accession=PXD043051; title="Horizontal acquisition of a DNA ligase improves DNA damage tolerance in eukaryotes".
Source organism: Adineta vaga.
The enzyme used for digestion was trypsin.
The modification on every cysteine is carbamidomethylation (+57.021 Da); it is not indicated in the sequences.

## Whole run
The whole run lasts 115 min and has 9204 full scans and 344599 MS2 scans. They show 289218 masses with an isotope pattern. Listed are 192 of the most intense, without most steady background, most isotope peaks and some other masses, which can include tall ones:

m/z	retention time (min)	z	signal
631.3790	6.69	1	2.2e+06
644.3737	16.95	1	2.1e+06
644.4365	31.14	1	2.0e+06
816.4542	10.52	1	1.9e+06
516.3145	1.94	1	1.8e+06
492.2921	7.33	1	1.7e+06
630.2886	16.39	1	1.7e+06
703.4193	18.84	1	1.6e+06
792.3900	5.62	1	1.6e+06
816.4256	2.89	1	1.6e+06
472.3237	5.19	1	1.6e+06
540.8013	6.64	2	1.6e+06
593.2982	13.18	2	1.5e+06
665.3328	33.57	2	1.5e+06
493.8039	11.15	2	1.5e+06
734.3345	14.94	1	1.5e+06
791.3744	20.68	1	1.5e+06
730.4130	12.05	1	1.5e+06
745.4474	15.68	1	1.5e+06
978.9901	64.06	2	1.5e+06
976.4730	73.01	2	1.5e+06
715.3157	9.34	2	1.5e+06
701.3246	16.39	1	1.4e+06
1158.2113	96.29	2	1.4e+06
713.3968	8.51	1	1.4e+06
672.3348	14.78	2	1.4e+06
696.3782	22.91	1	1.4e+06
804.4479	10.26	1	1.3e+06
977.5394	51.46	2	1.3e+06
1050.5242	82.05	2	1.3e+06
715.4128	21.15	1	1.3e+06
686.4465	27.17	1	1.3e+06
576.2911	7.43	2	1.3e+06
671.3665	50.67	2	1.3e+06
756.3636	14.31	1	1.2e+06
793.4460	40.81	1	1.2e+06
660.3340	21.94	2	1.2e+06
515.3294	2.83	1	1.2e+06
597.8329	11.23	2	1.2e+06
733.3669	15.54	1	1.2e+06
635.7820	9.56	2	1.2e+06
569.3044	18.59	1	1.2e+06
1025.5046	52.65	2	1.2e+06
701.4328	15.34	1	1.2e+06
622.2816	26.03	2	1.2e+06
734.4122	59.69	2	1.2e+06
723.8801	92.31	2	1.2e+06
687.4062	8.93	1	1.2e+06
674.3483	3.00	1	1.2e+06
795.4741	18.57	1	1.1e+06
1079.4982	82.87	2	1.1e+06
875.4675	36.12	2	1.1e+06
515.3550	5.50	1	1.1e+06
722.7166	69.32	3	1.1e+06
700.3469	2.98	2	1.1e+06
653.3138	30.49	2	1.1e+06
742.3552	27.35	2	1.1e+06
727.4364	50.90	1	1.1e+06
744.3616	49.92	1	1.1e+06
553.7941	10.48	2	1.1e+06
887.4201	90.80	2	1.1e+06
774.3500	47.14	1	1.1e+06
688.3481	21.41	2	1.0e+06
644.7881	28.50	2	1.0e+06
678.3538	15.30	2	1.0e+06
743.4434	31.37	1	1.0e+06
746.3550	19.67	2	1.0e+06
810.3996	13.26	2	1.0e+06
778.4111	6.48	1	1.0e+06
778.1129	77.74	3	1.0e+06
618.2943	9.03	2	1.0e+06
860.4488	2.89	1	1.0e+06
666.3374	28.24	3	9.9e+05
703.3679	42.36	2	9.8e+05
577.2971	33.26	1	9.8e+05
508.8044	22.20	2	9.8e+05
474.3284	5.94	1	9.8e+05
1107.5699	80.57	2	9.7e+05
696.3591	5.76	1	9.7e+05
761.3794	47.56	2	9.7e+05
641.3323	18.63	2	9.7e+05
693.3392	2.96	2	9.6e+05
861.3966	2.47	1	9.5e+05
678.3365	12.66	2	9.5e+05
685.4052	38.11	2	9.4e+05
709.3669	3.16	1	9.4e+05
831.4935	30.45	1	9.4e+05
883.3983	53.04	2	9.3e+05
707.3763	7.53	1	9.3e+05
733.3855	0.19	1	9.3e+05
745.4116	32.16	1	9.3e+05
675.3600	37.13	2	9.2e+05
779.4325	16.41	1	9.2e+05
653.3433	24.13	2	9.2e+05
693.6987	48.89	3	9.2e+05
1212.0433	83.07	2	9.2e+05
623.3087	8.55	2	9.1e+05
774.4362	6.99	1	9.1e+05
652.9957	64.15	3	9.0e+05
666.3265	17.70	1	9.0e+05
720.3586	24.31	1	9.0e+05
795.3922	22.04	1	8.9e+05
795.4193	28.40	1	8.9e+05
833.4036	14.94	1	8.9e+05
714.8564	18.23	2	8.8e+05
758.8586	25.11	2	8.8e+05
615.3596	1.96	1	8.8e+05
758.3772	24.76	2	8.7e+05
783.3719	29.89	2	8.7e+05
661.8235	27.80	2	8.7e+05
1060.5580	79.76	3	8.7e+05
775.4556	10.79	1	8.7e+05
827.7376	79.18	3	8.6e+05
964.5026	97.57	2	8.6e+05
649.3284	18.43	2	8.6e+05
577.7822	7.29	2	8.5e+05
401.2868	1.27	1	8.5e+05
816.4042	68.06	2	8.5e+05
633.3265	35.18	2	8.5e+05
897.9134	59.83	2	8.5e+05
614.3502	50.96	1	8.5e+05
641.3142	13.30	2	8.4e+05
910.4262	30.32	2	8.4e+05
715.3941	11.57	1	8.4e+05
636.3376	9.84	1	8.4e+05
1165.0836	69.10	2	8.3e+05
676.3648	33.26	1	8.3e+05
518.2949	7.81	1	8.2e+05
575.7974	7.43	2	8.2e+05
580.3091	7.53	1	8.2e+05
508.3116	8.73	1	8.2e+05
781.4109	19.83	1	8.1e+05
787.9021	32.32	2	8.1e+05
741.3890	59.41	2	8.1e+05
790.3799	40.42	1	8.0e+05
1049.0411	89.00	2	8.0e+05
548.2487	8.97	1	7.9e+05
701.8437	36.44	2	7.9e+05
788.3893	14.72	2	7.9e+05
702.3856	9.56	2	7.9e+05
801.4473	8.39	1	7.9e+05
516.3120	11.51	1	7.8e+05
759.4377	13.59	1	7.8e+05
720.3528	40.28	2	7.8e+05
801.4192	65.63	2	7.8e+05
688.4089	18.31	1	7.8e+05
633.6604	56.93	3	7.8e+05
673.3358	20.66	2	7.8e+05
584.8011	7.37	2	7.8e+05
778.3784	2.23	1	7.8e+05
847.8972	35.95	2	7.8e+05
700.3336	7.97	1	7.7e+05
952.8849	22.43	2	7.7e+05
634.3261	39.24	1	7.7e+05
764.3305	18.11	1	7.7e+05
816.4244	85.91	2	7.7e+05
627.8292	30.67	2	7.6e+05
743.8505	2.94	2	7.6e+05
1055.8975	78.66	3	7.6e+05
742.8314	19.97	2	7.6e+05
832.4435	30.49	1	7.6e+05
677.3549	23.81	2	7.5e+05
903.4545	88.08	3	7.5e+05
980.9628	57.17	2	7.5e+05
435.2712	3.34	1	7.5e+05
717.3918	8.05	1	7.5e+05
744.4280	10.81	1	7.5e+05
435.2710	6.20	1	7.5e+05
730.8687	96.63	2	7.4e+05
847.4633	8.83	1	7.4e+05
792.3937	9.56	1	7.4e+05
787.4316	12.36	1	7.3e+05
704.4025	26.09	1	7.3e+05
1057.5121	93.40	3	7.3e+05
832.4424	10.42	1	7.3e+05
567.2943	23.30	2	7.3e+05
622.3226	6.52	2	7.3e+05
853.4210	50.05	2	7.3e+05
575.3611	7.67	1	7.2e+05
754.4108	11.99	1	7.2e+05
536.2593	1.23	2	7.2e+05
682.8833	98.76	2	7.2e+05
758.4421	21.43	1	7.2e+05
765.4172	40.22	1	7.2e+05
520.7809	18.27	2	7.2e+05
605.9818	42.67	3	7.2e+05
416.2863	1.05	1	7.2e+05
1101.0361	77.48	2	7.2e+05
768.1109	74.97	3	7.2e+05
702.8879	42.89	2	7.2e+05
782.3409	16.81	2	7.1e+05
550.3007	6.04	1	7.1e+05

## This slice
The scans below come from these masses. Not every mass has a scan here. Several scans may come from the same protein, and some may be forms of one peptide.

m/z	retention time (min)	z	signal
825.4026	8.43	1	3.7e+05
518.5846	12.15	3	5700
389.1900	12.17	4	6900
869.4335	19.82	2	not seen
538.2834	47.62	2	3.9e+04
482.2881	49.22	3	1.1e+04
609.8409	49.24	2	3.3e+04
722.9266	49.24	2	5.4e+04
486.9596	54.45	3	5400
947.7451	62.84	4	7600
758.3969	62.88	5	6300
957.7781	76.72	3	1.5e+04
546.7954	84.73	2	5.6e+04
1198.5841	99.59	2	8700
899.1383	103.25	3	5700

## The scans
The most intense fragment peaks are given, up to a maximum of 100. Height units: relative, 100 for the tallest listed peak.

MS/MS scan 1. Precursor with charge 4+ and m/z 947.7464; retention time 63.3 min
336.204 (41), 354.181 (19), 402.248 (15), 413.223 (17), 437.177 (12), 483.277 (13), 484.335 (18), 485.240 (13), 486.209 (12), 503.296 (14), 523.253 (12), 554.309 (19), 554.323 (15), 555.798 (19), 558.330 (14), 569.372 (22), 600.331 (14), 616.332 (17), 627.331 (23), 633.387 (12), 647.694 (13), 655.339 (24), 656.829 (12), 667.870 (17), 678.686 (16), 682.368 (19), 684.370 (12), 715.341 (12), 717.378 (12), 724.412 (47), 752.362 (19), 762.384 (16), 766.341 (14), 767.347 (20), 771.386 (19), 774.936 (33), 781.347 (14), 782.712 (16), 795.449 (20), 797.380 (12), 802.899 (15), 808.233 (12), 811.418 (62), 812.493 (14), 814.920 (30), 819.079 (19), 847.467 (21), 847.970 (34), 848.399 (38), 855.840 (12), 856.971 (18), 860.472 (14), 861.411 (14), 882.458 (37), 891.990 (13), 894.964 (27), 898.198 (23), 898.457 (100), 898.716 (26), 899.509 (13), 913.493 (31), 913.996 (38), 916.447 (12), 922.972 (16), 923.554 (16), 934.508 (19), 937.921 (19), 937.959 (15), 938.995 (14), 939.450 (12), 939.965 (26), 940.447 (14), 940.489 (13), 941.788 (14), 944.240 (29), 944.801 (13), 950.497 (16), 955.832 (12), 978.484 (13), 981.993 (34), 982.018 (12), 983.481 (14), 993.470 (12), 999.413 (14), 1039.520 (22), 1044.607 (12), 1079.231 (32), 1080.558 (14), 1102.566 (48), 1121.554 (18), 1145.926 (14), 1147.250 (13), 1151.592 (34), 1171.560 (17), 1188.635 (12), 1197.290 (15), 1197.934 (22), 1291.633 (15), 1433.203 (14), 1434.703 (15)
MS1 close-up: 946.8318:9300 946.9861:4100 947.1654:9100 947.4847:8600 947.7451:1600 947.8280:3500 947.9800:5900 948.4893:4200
Peak labels:
m/z 402.25: y3
m/z 503.30: y4
m/z 413.22: y7^2
m/z 882.46: y8
m/z 627.33: y12^2
m/z 981.99: y18^2
m/z 1291.63: y23^2
m/z 1433.20: y25^2
m/z 1102.57: y30^3
m/z 1151.59: y31^3
m/z 1197.29: y32^3
m/z 922.97: y33^4
m/z 336.20: b3
m/z 483.28: b4
m/z 554.31: b5
m/z 682.37: b7
m/z 795.45: b8
m/z 923.55: b9
m/z 667.87: b12^2
m/z 724.41: b13^2
m/z 774.94: b14^2
m/z 913.49: b16^2
m/z 684.37: b18^3
m/z 847.47: b15-H2O^2
m/z 847.97: b15-NH3^2
m/z 485.24: internal NEQL
m/z 914.00: b16^2 isotope
First choice: VVHFAGALKPWQLTYNPQNEQLSGNLGGQHTVQR
Certainty: near certain
Runners-up: none
Protein: glycogenin glucosyltransferase (XAT740_LOCUS18175, A0A814NX25, Adineta ricciae)

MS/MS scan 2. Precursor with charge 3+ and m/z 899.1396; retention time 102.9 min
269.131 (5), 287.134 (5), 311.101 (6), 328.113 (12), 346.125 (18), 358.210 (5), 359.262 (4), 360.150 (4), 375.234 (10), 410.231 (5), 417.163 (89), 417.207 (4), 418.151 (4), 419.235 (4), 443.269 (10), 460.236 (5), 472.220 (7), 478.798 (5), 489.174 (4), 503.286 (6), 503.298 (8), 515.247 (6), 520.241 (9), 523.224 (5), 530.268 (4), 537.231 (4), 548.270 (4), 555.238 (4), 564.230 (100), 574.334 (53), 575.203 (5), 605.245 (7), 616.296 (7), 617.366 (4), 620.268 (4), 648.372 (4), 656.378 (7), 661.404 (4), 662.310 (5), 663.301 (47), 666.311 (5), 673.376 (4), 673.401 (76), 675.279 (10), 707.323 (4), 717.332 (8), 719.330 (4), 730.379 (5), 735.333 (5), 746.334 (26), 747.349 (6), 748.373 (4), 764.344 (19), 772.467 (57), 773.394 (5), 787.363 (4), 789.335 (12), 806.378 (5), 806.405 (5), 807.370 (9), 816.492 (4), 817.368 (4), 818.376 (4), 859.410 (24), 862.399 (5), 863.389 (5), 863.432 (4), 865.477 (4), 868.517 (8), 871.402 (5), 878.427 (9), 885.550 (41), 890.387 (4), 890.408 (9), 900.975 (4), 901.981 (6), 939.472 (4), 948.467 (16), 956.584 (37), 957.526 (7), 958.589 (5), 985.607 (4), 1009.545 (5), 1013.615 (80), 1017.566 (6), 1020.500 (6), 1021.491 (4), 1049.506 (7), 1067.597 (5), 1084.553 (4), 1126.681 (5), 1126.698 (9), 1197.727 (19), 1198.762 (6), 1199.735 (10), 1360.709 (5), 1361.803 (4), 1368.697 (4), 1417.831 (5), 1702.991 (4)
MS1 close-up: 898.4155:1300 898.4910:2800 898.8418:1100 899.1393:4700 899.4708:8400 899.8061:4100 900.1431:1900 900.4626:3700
Peak labels:
m/z 375.23: y3
m/z 503.30: y4
m/z 574.33: y5
m/z 673.40: y6
m/z 772.47: y7
m/z 885.55: y8
m/z 956.58: y9
m/z 478.80: y9^2
m/z 1013.62: y10
m/z 1126.70: y11
m/z 1197.73: y12
m/z 1417.83: y14
m/z 346.13: b3
m/z 417.16: b4
m/z 564.23: b5
m/z 663.30: b6
m/z 764.34: b7
m/z 948.47: b9
m/z 1049.51: b10
m/z 358.21: y3-NH3
m/z 656.38: y6-NH3
m/z 868.52: y8-NH3
m/z 865.48: y17-H2O^2
m/z 900.98: y18-H2O^2
m/z 957.53: y19-H2O^2
m/z 328.11: b3-H2O
m/z 746.33: b7-H2O
m/z 859.41: b8-H2O
m/z 287.13: internal ATN
First choice: [Acetyl]-SSEAFVTLATNDGYALGALVVAQSLR
Certainty: near certain
Runners-up: none
Protein: a variant or close relative of glycogenin glucosyltransferase (XAT740_LOCUS18175, A0A814NX25, Adineta ricciae)

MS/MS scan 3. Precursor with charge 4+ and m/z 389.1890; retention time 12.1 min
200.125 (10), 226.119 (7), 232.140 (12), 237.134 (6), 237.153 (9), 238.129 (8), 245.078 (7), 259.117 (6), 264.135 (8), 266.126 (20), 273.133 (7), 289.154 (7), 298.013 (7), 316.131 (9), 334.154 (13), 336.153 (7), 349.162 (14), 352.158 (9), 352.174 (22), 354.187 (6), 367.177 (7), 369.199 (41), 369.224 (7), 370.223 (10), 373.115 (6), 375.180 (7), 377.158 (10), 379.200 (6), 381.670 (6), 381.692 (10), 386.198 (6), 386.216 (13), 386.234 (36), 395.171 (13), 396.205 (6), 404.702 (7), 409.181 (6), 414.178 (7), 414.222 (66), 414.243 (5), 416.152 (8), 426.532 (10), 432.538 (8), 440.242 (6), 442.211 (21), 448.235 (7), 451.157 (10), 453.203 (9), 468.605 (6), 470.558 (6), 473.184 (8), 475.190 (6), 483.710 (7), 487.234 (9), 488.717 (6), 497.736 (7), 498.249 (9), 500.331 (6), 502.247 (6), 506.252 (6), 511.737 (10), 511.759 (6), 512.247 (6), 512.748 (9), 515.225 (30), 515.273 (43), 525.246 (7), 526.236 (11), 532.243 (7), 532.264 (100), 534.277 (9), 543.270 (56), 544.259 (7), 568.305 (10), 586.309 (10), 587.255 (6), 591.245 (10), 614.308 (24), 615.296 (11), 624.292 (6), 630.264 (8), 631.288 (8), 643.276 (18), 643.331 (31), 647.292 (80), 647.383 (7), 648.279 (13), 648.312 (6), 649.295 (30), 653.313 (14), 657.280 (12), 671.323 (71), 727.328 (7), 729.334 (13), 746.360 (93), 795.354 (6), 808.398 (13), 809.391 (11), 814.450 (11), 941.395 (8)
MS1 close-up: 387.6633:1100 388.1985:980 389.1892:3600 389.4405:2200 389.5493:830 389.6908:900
Peak labels:
m/z 232.14: y2
m/z 369.20: y3
m/z 532.26: y4
m/z 647.29: y5
m/z 746.36: y6
m/z 442.21: y7^2
m/z 414.22: b3
m/z 543.27: b4
m/z 614.31: b5
m/z 671.32: b6
m/z 808.40: b7
m/z 404.70: b7^2
m/z 511.74: b9^2
m/z 352.17: y3-NH3
m/z 630.26: y5-NH3
m/z 729.33: y6-NH3
m/z 497.74: y9-NH3^2
m/z 526.24: b4-NH3
m/z 653.31: b6-H2O
m/z 386.23: a3
m/z 515.27: a4
m/z 586.31: a5
m/z 643.33: a6
m/z 237.13: internal HV
m/z 266.13: internal AGH
m/z 316.13: internal WE
m/z 395.17: internal EAGH
m/z 409.18: internal GHVD
m/z 515.23: internal HVDY
First choice: RAWEAGHVDYHGR
Certainty: near certain
Runners-up: none
Protein: glycogenin glucosyltransferase (XAT740_LOCUS18175, A0A814NX25, Adineta ricciae)

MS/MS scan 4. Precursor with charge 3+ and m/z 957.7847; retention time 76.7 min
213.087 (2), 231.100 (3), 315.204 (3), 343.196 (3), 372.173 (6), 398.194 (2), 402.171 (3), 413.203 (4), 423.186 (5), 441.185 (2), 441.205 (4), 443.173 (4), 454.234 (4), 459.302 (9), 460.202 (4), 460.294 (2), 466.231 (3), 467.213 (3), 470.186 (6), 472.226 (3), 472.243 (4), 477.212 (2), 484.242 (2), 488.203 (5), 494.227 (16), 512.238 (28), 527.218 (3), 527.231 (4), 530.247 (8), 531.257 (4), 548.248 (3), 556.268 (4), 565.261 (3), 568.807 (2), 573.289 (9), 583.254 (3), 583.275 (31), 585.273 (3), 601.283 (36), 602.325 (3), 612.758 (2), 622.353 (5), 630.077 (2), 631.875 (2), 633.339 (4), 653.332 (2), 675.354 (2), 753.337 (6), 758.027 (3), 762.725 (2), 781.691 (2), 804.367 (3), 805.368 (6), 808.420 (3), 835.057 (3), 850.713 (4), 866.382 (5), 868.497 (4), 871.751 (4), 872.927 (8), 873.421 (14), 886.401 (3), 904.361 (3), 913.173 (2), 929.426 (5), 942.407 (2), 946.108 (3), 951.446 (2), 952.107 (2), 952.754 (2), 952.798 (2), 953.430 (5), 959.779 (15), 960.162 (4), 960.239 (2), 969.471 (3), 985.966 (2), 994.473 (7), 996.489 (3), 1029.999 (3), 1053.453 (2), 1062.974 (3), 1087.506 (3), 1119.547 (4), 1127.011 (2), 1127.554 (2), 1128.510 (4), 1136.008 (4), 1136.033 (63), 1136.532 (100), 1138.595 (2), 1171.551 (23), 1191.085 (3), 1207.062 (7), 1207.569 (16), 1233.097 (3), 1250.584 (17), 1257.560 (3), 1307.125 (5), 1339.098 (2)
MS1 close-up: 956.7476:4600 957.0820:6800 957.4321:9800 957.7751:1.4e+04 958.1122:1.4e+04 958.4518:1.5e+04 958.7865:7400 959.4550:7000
Peak labels:
m/z 459.30: y4
m/z 622.35: y5
m/z 868.50: y7
m/z 872.93: y15^2
m/z 994.47: y17^2
m/z 1030.00: y18^2
m/z 1087.51: y19^2
m/z 1136.03: y20^2
m/z 1171.55: y21^2
m/z 1207.06: y22^2
m/z 1250.58: y23^2
m/z 1307.13: y24^2
m/z 871.75: y24^3
m/z 372.17: b3
m/z 530.25: b5
m/z 601.28: b6
m/z 985.97: y17-NH3^2
m/z 1127.01: y20-H2O^2
m/z 441.21: b4-H2O
m/z 512.24: b5-H2O
m/z 583.28: b6-H2O
m/z 866.38: b9-H2O
m/z 231.10: a2
m/z 573.29: a6
m/z 952.11: p-NH3^3
m/z 213.09: internal PD
m/z 343.20: internal LSAA
m/z 1136.53: y20^2 isotope
m/z 1207.57: y22^2 isotope
First choice: EELSAAPDAGWPDCFNSGVFVYKPSK
Certainty: toss-up
Runners-up: EEISAAPDAGWPDCFNSGVFVYKPSK, long shot
Leucine and isoleucine cannot be told apart here.
Protein: glycogenin glucosyltransferase (XAT740_LOCUS18175, A0A814NX25, Adineta ricciae)

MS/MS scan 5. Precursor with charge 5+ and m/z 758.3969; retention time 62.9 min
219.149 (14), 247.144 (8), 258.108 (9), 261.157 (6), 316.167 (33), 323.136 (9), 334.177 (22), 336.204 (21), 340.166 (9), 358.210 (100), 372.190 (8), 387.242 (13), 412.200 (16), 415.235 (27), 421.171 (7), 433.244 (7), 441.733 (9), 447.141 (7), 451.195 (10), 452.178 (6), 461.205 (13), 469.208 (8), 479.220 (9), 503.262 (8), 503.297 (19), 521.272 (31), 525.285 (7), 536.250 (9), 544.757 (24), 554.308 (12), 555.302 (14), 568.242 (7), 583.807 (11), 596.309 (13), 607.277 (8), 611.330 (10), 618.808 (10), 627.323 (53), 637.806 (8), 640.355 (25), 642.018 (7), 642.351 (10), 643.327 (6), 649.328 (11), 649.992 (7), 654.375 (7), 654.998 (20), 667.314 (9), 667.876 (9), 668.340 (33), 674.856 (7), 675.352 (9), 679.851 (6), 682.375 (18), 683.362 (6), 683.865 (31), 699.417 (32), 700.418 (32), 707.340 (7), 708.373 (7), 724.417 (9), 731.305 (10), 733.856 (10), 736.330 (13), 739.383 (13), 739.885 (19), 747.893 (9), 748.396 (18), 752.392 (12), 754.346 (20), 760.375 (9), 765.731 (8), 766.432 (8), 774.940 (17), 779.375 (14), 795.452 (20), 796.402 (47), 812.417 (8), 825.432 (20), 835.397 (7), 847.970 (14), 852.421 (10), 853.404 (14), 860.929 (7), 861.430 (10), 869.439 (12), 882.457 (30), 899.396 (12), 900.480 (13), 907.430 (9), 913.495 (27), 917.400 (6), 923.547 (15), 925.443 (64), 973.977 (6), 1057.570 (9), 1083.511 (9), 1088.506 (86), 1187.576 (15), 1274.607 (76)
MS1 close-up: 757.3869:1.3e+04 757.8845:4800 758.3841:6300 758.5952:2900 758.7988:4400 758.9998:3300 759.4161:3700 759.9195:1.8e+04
The same neutral mass as scan 1, at another charge and at about the same time. Shared peaks include that scan's b9, b12^2, b13^2, b14^2, b16^2, y4, y8 and y12^2.
Peak labels:
m/z 503.30: y4
m/z 640.36: y5
m/z 825.43: y7
m/z 882.46: y8
m/z 441.73: y8^2
m/z 555.30: y10^2
m/z 583.81: y11^2
m/z 627.32: y12^2
m/z 683.87: y13^2
m/z 747.89: y14^2
m/z 812.42: y15^2
m/z 869.44: y16^2
m/z 655.00: y18^3
m/z 861.43: y23^3
m/z 336.20: b3
m/z 554.31: b5
m/z 611.33: b6
m/z 682.38: b7
m/z 795.45: b8
m/z 923.55: b9
m/z 667.88: b12^2
m/z 724.42: b13^2
m/z 774.94: b14^2
m/z 913.50: b16^2
m/z 618.81: y12-NH3^2
m/z 674.86: y13-H2O^2
m/z 675.35: y13-NH3^2
m/z 739.38: y14-NH3^2
m/z 860.93: y16-NH3^2
m/z 766.43: b14-NH3^2
m/z 654.38: a7
m/z 372.19: internal LSGN
m/z 412.20: internal PWQ
m/z 469.21: internal PQNE
m/z 525.29: internal PWQL
m/z 739.89: y14-NH3^2 isotope
First choice: VVHFAGALKPWQLTYNPQNEQLSGNLGGQHTVQR
Certainty: near certain
Runners-up: none
Protein: glycogenin glucosyltransferase (XAT740_LOCUS18175, A0A814NX25, Adineta ricciae)

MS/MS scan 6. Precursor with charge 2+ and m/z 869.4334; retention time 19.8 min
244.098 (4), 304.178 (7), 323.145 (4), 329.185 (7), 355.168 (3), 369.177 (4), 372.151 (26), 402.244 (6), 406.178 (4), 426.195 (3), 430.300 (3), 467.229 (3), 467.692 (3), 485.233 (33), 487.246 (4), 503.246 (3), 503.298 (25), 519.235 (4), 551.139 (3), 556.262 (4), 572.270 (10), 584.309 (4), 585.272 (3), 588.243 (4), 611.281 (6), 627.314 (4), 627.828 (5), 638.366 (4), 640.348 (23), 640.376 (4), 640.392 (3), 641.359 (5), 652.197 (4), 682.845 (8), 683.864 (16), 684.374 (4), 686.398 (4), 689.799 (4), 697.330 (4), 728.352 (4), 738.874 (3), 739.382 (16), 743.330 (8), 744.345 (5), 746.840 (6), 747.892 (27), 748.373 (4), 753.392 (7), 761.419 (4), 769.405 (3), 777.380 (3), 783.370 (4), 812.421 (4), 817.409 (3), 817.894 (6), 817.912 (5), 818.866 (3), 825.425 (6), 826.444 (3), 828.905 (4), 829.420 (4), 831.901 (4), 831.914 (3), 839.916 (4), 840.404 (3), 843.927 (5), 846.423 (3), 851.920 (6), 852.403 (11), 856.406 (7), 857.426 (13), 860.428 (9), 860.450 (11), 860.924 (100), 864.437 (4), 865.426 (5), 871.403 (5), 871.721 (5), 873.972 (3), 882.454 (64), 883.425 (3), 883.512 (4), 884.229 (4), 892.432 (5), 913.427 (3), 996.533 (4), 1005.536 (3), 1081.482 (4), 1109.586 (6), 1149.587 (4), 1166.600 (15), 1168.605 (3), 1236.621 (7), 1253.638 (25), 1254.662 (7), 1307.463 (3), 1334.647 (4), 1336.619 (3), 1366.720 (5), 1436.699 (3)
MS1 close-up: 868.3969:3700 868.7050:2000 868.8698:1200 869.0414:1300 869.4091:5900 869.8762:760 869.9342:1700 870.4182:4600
Compared with scan 5, this peptide measures about 2050.10 Da lighter. The peaks in common include that scan's y4, y5, y7, y8, y12^2, y13^2, y14^2 and y15^2.
Peak labels:
m/z 402.24: y3
m/z 503.30: y4
m/z 640.35: y5
m/z 825.43: y7
m/z 882.45: y8
m/z 1109.59: y10
m/z 1166.60: y11
m/z 1253.64: y12
m/z 627.31: y12^2
m/z 1366.72: y13
m/z 683.86: y13^2
m/z 747.89: y14^2
m/z 812.42: y15^2
m/z 372.15: b3
m/z 485.23: b4
m/z 572.27: b5
m/z 743.33: b7
m/z 856.41: b8
m/z 913.43: b9
m/z 1336.62: b13
m/z 864.44: y8-H2O
m/z 865.43: y8-NH3
m/z 1149.59: y11-NH3
m/z 1236.62: y12-NH3
m/z 738.87: y14-H2O^2
m/z 739.38: y14-NH3^2
m/z 467.23: b4-H2O
m/z 611.28: b6-H2O
m/z 1081.48: b11-NH3
m/z 860.43: p-H2O^2
m/z 860.92: p-NH3^2
m/z 323.15: internal GQH
First choice: NEQLSGNLGGQHTVQR
Certainty: near certain
Runners-up: none
Protein: glycogenin glucosyltransferase (XAT740_LOCUS18175, A0A814NX25, Adineta ricciae)

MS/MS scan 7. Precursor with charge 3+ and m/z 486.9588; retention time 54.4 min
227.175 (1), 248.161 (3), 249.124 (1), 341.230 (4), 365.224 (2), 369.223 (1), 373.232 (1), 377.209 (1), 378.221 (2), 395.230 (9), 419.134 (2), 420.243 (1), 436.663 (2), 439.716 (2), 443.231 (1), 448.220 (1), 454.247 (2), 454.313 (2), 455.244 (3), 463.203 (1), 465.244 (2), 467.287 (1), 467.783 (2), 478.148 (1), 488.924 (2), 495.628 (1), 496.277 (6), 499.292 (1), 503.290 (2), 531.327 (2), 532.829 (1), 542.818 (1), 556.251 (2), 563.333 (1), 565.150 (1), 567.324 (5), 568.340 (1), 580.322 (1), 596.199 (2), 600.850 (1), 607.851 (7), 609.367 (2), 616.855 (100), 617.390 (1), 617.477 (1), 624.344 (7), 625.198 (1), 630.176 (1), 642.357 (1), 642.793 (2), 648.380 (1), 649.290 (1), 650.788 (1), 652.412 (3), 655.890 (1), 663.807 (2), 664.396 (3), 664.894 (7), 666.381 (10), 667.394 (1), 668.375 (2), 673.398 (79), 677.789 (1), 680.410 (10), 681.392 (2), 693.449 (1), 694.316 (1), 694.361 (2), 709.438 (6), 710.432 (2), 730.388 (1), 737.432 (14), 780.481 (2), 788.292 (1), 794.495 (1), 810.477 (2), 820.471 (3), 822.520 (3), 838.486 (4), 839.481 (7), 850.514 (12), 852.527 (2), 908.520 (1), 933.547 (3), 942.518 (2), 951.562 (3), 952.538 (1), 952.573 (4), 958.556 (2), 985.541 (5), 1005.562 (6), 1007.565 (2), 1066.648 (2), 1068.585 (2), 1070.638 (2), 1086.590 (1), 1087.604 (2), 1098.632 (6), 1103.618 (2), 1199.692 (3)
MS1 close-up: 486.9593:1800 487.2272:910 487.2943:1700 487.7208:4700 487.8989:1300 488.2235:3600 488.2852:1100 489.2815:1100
Peak labels: nothing assigned
First choice: unassigned

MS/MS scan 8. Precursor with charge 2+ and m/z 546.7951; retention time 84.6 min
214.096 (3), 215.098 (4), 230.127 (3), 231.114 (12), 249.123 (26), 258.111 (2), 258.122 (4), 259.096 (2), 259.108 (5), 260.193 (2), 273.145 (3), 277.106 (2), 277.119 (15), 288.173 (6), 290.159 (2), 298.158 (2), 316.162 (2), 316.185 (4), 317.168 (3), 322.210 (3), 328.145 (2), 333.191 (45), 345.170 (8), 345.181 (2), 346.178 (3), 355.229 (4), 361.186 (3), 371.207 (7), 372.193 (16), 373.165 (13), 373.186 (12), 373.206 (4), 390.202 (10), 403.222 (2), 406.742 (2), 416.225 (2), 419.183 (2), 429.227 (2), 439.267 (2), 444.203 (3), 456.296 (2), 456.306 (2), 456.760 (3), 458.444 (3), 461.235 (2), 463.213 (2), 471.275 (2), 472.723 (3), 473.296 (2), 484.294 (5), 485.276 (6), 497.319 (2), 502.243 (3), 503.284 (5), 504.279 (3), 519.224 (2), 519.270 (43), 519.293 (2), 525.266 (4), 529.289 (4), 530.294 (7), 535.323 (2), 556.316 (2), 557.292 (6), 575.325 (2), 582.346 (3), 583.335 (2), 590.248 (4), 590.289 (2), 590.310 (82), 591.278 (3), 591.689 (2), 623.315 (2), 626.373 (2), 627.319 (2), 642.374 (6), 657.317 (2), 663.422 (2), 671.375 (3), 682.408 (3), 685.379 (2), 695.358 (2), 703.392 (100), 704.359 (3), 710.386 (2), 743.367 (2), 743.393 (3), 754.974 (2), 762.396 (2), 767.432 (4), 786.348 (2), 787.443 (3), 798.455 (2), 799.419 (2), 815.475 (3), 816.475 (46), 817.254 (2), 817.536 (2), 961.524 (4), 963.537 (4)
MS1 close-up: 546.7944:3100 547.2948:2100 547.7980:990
Peak labels:
m/z 333.19: y2
m/z 519.27: y3
m/z 590.31: y4
m/z 703.39: y5
m/z 816.48: y6
m/z 963.54: y7
m/z 277.12: b2
m/z 390.20: b3
m/z 503.28: b4
m/z 316.16: y2-NH3
m/z 502.24: y3-NH3
m/z 259.11: b2-H2O
m/z 372.19: b3-H2O
m/z 485.28: b4-H2O
m/z 556.32: b5-H2O
m/z 249.12: a2
m/z 230.13: internal AW-CO
m/z 258.12: internal AW
m/z 345.17: internal WW-CO
m/z 371.21: internal LAW
m/z 373.17: internal WW
m/z 444.20: internal AWW
m/z 484.29: internal LLAW
First choice: EFLLAWWK
Certainty: near certain
Runners-up: none
Protein: glycogenin glucosyltransferase (XAT740_LOCUS18175, A0A814NX25, Adineta ricciae)

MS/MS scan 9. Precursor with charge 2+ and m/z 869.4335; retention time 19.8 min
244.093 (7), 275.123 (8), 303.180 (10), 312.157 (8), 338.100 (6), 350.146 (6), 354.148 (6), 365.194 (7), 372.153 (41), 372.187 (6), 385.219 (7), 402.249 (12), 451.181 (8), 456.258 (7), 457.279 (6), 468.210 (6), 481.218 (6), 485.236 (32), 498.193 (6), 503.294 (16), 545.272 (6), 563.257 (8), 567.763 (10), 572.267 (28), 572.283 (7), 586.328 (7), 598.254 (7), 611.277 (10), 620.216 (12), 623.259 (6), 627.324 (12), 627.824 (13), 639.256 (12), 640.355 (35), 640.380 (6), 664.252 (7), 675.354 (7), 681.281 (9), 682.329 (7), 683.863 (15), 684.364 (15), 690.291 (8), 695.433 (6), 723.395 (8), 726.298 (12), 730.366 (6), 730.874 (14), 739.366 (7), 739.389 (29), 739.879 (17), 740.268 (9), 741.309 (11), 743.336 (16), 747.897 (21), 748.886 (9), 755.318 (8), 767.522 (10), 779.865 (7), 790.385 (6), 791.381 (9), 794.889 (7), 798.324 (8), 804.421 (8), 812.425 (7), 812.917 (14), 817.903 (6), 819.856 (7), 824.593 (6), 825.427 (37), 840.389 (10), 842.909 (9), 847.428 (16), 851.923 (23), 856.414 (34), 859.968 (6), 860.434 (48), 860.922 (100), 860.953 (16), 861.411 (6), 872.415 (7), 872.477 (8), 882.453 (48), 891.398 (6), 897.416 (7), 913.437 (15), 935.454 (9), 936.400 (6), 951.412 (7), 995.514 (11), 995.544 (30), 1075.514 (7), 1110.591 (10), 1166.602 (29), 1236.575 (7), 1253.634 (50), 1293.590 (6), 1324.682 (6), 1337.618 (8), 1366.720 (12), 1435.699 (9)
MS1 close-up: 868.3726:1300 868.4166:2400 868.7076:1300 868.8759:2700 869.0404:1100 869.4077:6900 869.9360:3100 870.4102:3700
Same precursor as scan 6 and at about the same time. The peaks in common include scan 6's y8, y11, y12, y12^2, y13, y13^2, y14^2 and y15^2.
Peak labels:
m/z 303.18: y2
m/z 402.25: y3
m/z 503.29: y4
m/z 640.36: y5
m/z 825.43: y7
m/z 882.45: y8
m/z 995.54: y9
m/z 1166.60: y11
m/z 1253.63: y12
m/z 627.32: y12^2
m/z 1366.72: y13
m/z 683.86: y13^2
m/z 747.90: y14^2
m/z 812.43: y15^2
m/z 244.09: b2
m/z 372.15: b3
m/z 485.24: b4
m/z 572.27: b5
m/z 743.34: b7
m/z 856.41: b8
m/z 913.44: b9
m/z 1435.70: b14
m/z 385.22: y3-NH3
m/z 675.35: y13-NH3^2
m/z 739.39: y14-NH3^2
m/z 468.21: b4-NH3
m/z 611.28: b6-H2O
m/z 726.30: b7-NH3
m/z 860.43: p-H2O^2
m/z 860.92: p-NH3^2
m/z 372.19: internal LSGN
m/z 627.82: y12^2 isotope
m/z 684.36: y13^2 isotope
First choice: NEQLSGNLGGQHTVQR
Certainty: near certain
Runners-up: none
Protein: glycogenin glucosyltransferase (XAT740_LOCUS18175, A0A814NX25, Adineta ricciae)

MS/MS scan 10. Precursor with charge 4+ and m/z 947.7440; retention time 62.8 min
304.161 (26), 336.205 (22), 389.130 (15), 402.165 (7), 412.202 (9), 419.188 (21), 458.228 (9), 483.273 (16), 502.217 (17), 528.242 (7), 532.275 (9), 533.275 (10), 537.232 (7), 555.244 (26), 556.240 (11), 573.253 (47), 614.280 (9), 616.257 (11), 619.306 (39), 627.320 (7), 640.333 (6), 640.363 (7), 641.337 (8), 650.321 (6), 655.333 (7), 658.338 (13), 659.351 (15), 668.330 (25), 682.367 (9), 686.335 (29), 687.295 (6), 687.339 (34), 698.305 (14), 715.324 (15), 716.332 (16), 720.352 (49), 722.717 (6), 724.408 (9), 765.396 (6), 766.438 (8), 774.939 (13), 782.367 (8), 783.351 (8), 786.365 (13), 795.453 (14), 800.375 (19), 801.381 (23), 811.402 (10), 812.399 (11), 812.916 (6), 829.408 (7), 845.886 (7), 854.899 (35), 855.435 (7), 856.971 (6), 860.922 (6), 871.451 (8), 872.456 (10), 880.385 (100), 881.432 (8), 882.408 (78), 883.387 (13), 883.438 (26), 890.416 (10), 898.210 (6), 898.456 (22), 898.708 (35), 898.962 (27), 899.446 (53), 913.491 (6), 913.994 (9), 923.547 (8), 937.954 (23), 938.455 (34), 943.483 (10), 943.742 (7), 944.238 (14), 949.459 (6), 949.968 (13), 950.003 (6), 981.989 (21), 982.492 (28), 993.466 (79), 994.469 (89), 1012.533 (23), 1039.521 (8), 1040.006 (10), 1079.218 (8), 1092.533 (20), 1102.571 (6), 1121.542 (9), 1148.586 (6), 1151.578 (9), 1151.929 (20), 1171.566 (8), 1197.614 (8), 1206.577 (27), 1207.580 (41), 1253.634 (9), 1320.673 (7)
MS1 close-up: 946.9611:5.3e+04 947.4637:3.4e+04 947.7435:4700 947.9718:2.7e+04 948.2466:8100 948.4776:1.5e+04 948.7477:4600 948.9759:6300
Same neutral mass as scan 5, at another charge and at about the same time. Recurring here: scan 5's b3, b7, b8, b9, b13^2, b14^2, b16^2 and y12^2.
Peak labels:
m/z 1253.63: y12
m/z 627.32: y12^2
m/z 981.99: y18^2
m/z 1102.57: y30^3
m/z 1151.58: y31^3
m/z 898.21: y32^4
m/z 336.21: b3
m/z 483.27: b4
m/z 682.37: b7
m/z 795.45: b8
m/z 923.55: b9
m/z 724.41: b13^2
m/z 774.94: b14^2
m/z 913.49: b16^2
m/z 765.40: b20^3
m/z 1148.59: y11-H2O
m/z 860.92: y16-NH3^2
m/z 659.35: b12-NH3^2
m/z 943.48: p-NH3^4
m/z 898.46: y32^4 isotope
m/z 898.71: y32^4 2nd isotope
m/z 898.96: y32^4 3rd isotope
m/z 913.99: b16^2 isotope
m/z 982.49: y18^2 isotope
First choice: VVHFAGALKPWQLTYNPQNEQLSGNLGGQHTVQR
Certainty: very likely
Runners-up: none
Protein: glycogenin glucosyltransferase (XAT740_LOCUS18175, A0A814NX25, Adineta ricciae)

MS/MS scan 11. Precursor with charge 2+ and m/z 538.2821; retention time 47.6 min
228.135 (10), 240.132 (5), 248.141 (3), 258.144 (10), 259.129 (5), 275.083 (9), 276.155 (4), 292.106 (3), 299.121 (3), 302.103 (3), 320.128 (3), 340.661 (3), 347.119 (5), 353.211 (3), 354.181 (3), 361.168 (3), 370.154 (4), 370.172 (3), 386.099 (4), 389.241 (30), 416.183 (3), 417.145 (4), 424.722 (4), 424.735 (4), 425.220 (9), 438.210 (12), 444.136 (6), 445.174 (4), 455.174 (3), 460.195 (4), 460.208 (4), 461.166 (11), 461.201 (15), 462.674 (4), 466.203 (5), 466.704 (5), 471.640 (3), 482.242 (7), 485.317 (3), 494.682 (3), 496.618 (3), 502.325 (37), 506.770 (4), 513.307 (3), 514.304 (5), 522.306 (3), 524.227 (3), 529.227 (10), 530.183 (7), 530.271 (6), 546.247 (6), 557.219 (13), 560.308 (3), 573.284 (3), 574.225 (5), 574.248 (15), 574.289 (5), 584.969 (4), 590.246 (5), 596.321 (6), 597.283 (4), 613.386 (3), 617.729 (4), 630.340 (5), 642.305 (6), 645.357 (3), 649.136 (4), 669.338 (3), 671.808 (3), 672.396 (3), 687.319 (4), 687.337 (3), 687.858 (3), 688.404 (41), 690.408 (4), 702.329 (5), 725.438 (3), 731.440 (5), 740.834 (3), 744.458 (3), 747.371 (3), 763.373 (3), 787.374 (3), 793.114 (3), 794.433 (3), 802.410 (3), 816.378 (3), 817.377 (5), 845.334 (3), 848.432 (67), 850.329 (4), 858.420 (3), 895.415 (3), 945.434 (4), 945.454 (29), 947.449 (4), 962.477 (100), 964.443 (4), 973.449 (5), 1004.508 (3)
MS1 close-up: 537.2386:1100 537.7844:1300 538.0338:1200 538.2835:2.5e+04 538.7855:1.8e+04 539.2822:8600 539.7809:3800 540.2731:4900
Peak labels:
m/z 276.16: y2
m/z 389.24: y3
m/z 502.33: y4
m/z 688.40: y5
m/z 848.43: y6
m/z 424.72: y6^2
m/z 962.48: y7
m/z 228.14: b2
m/z 574.25: b4
m/z 687.34: b5
m/z 258.14: y2-H2O
m/z 259.13: y2-NH3
m/z 945.45: y7-NH3
m/z 370.15: b3-H2O
m/z 557.22: b4-NH3
m/z 546.25: a4
m/z 275.08: internal NC
m/z 347.12: internal CW
m/z 573.28: internal CWLL
First choice: INCWLLEK
Certainty: near certain
Runners-up: none
Protein: a variant or close relative of glycogenin glucosyltransferase (XAT740_LOCUS18175, A0A814NX25, Adineta ricciae)

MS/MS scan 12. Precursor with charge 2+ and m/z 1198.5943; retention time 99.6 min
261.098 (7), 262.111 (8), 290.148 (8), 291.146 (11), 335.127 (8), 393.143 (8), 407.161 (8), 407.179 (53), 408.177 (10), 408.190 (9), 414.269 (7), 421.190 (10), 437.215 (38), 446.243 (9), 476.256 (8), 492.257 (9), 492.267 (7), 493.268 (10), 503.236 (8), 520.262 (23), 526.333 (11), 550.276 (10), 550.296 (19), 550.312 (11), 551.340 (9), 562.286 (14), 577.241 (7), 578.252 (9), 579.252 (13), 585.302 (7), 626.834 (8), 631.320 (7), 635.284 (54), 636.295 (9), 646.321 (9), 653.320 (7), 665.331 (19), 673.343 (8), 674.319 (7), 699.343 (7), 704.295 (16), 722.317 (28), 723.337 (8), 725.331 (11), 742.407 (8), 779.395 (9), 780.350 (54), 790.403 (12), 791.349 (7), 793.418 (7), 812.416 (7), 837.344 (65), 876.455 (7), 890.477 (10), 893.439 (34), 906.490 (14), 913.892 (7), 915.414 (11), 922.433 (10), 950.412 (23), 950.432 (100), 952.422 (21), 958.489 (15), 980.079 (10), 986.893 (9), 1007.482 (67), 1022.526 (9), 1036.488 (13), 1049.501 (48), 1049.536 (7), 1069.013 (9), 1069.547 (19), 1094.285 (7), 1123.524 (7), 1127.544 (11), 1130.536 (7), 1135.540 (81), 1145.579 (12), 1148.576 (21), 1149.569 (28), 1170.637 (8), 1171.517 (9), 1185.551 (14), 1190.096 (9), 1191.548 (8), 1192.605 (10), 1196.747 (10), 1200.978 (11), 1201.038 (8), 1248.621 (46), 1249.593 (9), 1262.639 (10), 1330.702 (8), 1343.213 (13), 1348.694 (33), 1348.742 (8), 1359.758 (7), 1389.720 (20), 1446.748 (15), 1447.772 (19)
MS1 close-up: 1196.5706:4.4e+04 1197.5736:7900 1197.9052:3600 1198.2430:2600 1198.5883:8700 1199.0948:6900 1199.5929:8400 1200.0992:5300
Peak labels: nothing assigned
First choice: no reliable match

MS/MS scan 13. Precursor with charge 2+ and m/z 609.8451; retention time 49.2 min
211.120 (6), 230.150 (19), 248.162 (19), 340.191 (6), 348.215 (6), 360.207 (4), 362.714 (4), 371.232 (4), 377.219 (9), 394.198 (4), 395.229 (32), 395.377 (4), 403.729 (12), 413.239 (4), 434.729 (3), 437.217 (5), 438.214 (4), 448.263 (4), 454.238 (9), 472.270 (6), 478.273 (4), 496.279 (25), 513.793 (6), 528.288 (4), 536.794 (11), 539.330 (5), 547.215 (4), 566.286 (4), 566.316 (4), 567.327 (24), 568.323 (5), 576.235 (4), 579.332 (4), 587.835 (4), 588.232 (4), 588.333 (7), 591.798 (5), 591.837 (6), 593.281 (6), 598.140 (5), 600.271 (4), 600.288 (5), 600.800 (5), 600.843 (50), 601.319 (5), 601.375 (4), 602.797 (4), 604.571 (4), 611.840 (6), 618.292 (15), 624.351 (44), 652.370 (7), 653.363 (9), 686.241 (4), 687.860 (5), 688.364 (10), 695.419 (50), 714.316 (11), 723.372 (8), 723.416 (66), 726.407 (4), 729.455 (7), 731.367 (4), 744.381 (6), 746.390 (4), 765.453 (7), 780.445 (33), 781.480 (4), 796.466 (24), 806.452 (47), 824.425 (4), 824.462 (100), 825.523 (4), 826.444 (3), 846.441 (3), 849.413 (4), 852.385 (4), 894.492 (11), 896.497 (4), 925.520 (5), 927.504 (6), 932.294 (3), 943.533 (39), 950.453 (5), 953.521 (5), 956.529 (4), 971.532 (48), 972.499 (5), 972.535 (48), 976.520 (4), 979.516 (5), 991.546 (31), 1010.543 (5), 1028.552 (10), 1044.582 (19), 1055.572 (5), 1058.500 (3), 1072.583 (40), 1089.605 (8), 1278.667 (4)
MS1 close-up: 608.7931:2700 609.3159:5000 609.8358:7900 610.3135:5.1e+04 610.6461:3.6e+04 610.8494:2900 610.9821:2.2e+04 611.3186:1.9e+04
Peak labels:
m/z 248.16: y2
m/z 395.23: y3
m/z 496.28: y4
m/z 652.37: y6
m/z 765.45: y7
m/z 894.49: y8
m/z 991.55: y9
m/z 454.24: b4
m/z 567.33: b5
m/z 624.35: b6
m/z 723.42: b7
m/z 824.46: b8
m/z 971.53: b9
m/z 1072.58: b10
m/z 536.79: b10^2
m/z 230.15: y2-H2O
m/z 377.22: y3-H2O
m/z 478.27: y4-H2O
m/z 211.12: b2-NH3
m/z 437.22: b4-NH3
m/z 806.45: b8-H2O
m/z 403.73: b8-H2O^2
m/z 953.52: b9-H2O
m/z 528.29: b10-NH3^2
m/z 539.33: a5
m/z 695.42: a7
m/z 796.47: a8
m/z 943.53: a9
m/z 1044.58: a10
m/z 600.84: p-H2O^2
m/z 371.23: internal LGVT
m/z 972.54: b9 isotope
First choice: ARPELGVTFTK
Certainty: near certain
Runners-up: none
Protein: glycogenin glucosyltransferase (XAT740_LOCUS18175, A0A814NX25, Adineta ricciae)

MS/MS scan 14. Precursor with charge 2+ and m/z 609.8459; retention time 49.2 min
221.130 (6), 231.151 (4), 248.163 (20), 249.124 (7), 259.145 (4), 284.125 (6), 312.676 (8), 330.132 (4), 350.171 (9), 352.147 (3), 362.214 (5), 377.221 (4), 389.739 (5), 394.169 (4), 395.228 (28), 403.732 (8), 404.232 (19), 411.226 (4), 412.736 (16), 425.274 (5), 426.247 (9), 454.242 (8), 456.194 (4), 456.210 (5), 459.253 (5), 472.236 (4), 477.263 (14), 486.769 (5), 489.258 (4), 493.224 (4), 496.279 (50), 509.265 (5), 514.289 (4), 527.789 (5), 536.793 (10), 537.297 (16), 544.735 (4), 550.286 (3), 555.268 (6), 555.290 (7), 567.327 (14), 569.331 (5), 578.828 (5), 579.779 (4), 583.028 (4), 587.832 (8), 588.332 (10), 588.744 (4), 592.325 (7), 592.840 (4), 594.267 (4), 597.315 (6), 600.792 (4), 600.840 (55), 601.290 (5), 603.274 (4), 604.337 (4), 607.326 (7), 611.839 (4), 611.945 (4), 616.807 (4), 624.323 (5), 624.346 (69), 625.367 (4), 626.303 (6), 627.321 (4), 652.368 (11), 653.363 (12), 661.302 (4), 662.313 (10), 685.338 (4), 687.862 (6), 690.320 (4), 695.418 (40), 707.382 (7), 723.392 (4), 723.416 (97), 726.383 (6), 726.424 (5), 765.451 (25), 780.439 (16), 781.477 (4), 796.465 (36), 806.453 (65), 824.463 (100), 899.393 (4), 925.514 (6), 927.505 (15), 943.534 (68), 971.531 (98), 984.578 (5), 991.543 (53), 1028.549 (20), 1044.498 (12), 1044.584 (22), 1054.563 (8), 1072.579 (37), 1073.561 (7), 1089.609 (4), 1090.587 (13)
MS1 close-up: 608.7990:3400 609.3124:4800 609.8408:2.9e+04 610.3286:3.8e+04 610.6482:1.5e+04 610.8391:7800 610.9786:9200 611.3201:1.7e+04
The same precursor as scan 13 and at about the same time. Shared peaks include that scan's b10, b10^2, y2, y3, y4, y6, y7 and y9.
Peak labels:
m/z 248.16: y2
m/z 395.23: y3
m/z 496.28: y4
m/z 652.37: y6
m/z 765.45: y7
m/z 991.54: y9
m/z 454.24: b4
m/z 567.33: b5
m/z 624.35: b6
m/z 312.68: b6^2
m/z 723.42: b7
m/z 362.21: b7^2
m/z 824.46: b8
m/z 412.74: b8^2
m/z 971.53: b9
m/z 1072.58: b10
m/z 536.79: b10^2
m/z 377.22: y3-H2O
m/z 607.33: b6-NH3
m/z 806.45: b8-H2O
m/z 403.73: b8-H2O^2
m/z 477.26: b9-H2O^2
m/z 1054.56: b10-H2O
m/z 527.79: b10-H2O^2
m/z 426.25: a4
m/z 695.42: a7
m/z 796.47: a8
m/z 943.53: a9
m/z 1044.58: a10
m/z 600.84: p-H2O^2
m/z 221.13: internal TF-CO
m/z 249.12: internal TF
m/z 350.17: internal TFT
First choice: ARPELGVTFTK
Certainty: near certain
Runners-up: none
Protein: glycogenin glucosyltransferase (XAT740_LOCUS18175, A0A814NX25, Adineta ricciae)

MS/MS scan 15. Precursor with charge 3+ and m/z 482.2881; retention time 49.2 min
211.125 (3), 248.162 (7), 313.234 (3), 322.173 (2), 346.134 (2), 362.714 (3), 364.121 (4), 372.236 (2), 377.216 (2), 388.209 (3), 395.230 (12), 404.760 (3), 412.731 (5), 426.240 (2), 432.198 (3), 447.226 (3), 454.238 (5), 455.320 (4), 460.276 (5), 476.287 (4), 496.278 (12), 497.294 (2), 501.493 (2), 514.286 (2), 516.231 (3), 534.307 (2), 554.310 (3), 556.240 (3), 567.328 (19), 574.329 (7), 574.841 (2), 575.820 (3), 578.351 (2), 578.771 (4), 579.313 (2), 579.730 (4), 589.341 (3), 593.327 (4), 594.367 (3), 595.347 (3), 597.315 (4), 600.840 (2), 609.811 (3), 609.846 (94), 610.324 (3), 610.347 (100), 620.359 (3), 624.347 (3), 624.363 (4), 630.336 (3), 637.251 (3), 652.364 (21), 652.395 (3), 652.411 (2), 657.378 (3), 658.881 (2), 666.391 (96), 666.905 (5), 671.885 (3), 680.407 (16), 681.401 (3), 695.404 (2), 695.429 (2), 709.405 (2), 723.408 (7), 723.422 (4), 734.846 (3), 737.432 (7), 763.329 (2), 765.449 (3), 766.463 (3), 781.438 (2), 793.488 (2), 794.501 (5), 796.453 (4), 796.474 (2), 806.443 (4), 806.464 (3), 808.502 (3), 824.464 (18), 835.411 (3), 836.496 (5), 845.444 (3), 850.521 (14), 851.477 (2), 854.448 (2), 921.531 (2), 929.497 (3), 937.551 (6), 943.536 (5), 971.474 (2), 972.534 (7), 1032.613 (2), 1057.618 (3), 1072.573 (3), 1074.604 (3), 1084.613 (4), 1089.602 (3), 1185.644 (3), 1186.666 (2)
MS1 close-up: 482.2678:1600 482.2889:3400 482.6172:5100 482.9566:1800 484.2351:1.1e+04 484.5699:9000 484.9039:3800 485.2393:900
Relative to scan 14, this peptide measures about 226.17 Da heavier. The two peak together, so the shorter may have broken off the longer in the ion source. Recurring here: scan 14's y2, y3, y4, y6 and y7. Moved by the same mass: that scan's b4 to 680.41 (b6 here), b5 to 793.49 (b7 here), b6 to 850.52 (b8 here).
Peak labels:
m/z 248.16: y2
m/z 395.23: y3
m/z 496.28: y4
m/z 595.35: y5
m/z 652.36: y6
m/z 765.45: y7
m/z 574.33: y10^2
m/z 609.85: y11^2
m/z 666.39: y12^2
m/z 680.41: b6
m/z 793.49: b7
m/z 850.52: b8
m/z 377.22: y3-H2O
m/z 600.84: y11-H2O^2
m/z 657.38: y12-H2O^2
m/z 1032.61: b10-H2O
m/z 652.41: a6
m/z 476.29: p-H2O^3
m/z 454.24: internal ARPE
m/z 610.35: y11^2 isotope
First choice: LLARPELGVTFTK
Certainty: near certain
Runners-up: none
Protein: glycogenin glucosyltransferase (XAT740_LOCUS18175, A0A814NX25, Adineta ricciae)

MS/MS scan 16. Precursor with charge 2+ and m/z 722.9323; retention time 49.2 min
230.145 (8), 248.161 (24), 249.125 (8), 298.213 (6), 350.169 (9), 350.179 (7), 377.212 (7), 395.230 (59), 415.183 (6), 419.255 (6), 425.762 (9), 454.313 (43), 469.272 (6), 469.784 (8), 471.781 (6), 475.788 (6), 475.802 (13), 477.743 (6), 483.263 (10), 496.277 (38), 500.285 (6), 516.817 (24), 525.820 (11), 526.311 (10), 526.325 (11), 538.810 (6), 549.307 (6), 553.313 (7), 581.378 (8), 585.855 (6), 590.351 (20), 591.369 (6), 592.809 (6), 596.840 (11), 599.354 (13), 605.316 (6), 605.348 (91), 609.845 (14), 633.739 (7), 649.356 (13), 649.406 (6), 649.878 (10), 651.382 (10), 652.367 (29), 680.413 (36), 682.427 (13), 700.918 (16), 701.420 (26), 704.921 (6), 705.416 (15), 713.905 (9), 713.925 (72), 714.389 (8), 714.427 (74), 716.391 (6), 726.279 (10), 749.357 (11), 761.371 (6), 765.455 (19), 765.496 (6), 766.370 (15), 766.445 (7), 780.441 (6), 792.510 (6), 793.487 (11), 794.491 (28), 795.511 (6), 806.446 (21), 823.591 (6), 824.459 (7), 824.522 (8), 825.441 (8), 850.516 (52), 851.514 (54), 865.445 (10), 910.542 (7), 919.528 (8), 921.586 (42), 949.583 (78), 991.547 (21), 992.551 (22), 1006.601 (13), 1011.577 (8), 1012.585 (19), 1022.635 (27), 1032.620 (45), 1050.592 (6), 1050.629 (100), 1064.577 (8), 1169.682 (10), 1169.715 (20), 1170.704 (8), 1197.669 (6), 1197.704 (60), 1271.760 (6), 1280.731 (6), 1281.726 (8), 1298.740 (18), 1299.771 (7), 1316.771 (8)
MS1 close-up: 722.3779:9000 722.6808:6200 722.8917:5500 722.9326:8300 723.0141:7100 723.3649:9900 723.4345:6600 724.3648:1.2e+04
The same neutral mass as scan 15, in a different charge state and at about the same time. Shared peaks include scan 15's b7, b8, y2, y3, y4, y6, y7 and y11^2.
Peak labels:
m/z 248.16: y2
m/z 395.23: y3
m/z 496.28: y4
m/z 652.37: y6
m/z 765.46: y7
m/z 991.55: y9
m/z 609.85: y11^2
m/z 298.21: b3
m/z 454.31: b4
m/z 680.41: b6
m/z 793.49: b7
m/z 850.52: b8
m/z 425.76: b8^2
m/z 949.58: b9
m/z 1050.63: b10
m/z 525.82: b10^2
m/z 1197.70: b11
m/z 599.35: b11^2
m/z 1298.74: b12
m/z 649.88: b12^2
m/z 1032.62: b10-H2O
m/z 516.82: b10-H2O^2
m/z 590.35: b11-H2O^2
m/z 1280.73: b12-H2O
m/z 1281.73: b12-NH3
m/z 765.50: a7
m/z 921.59: a9
m/z 1022.64: a10
m/z 713.93: p-H2O^2
m/z 249.13: internal TF
m/z 350.17: internal TFT
m/z 526.33: b10^2 isotope
m/z 714.43: p-H2O^2 isotope
m/z 851.51: b8 isotope
m/z 992.55: y9 isotope
First choice: LLARPELGVTFTK
Certainty: near certain
Runners-up: none
Protein: glycogenin glucosyltransferase (XAT740_LOCUS18175, A0A814NX25, Adineta ricciae)

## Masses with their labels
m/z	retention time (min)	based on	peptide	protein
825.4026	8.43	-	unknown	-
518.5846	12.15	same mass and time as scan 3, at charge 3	RAWEAGHVDYHGR	glycogenin glucosyltransferase (A0A814NX25)
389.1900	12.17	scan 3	RAWEAGHVDYHGR	glycogenin glucosyltransferase (A0A814NX25)
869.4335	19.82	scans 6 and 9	NEQLSGNLGGQHTVQR	glycogenin glucosyltransferase (A0A814NX25)
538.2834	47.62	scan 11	INCWLLEK	a variant or close relative of glycogenin glucosyltransferase (A0A814NX25)
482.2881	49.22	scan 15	LLARPELGVTFTK	glycogenin glucosyltransferase (A0A814NX25)
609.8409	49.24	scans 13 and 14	ARPELGVTFTK	glycogenin glucosyltransferase (A0A814NX25)
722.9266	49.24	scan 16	LLARPELGVTFTK	glycogenin glucosyltransferase (A0A814NX25)
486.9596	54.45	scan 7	unknown	-
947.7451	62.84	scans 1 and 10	VVHFAGALKPWQLTYNPQNEQLSGNLGGQHTVQR	glycogenin glucosyltransferase (A0A814NX25)
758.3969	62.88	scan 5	VVHFAGALKPWQLTYNPQNEQLSGNLGGQHTVQR	glycogenin glucosyltransferase (A0A814NX25)
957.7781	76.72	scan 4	EELSAAPDAGWPDCFNSGVFVYKPSK (I or L uncertain)	glycogenin glucosyltransferase (A0A814NX25)
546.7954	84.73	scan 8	EFLLAWWK	glycogenin glucosyltransferase (A0A814NX25)
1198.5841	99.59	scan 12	unknown	-
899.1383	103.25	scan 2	[Acetyl]-SSEAFVTLATNDGYALGALVVAQSLR	a variant or close relative of glycogenin glucosyltransferase (A0A814NX25)

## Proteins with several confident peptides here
- Scans 1, 2, 3, 4, 5, 6, 8, 9, 10, 11, 13, 14, 15 and 16: 9 peptides of glycogenin glucosyltransferase (XAT740_LOCUS18175, A0A814NX25, Adineta ricciae) or of its close relatives.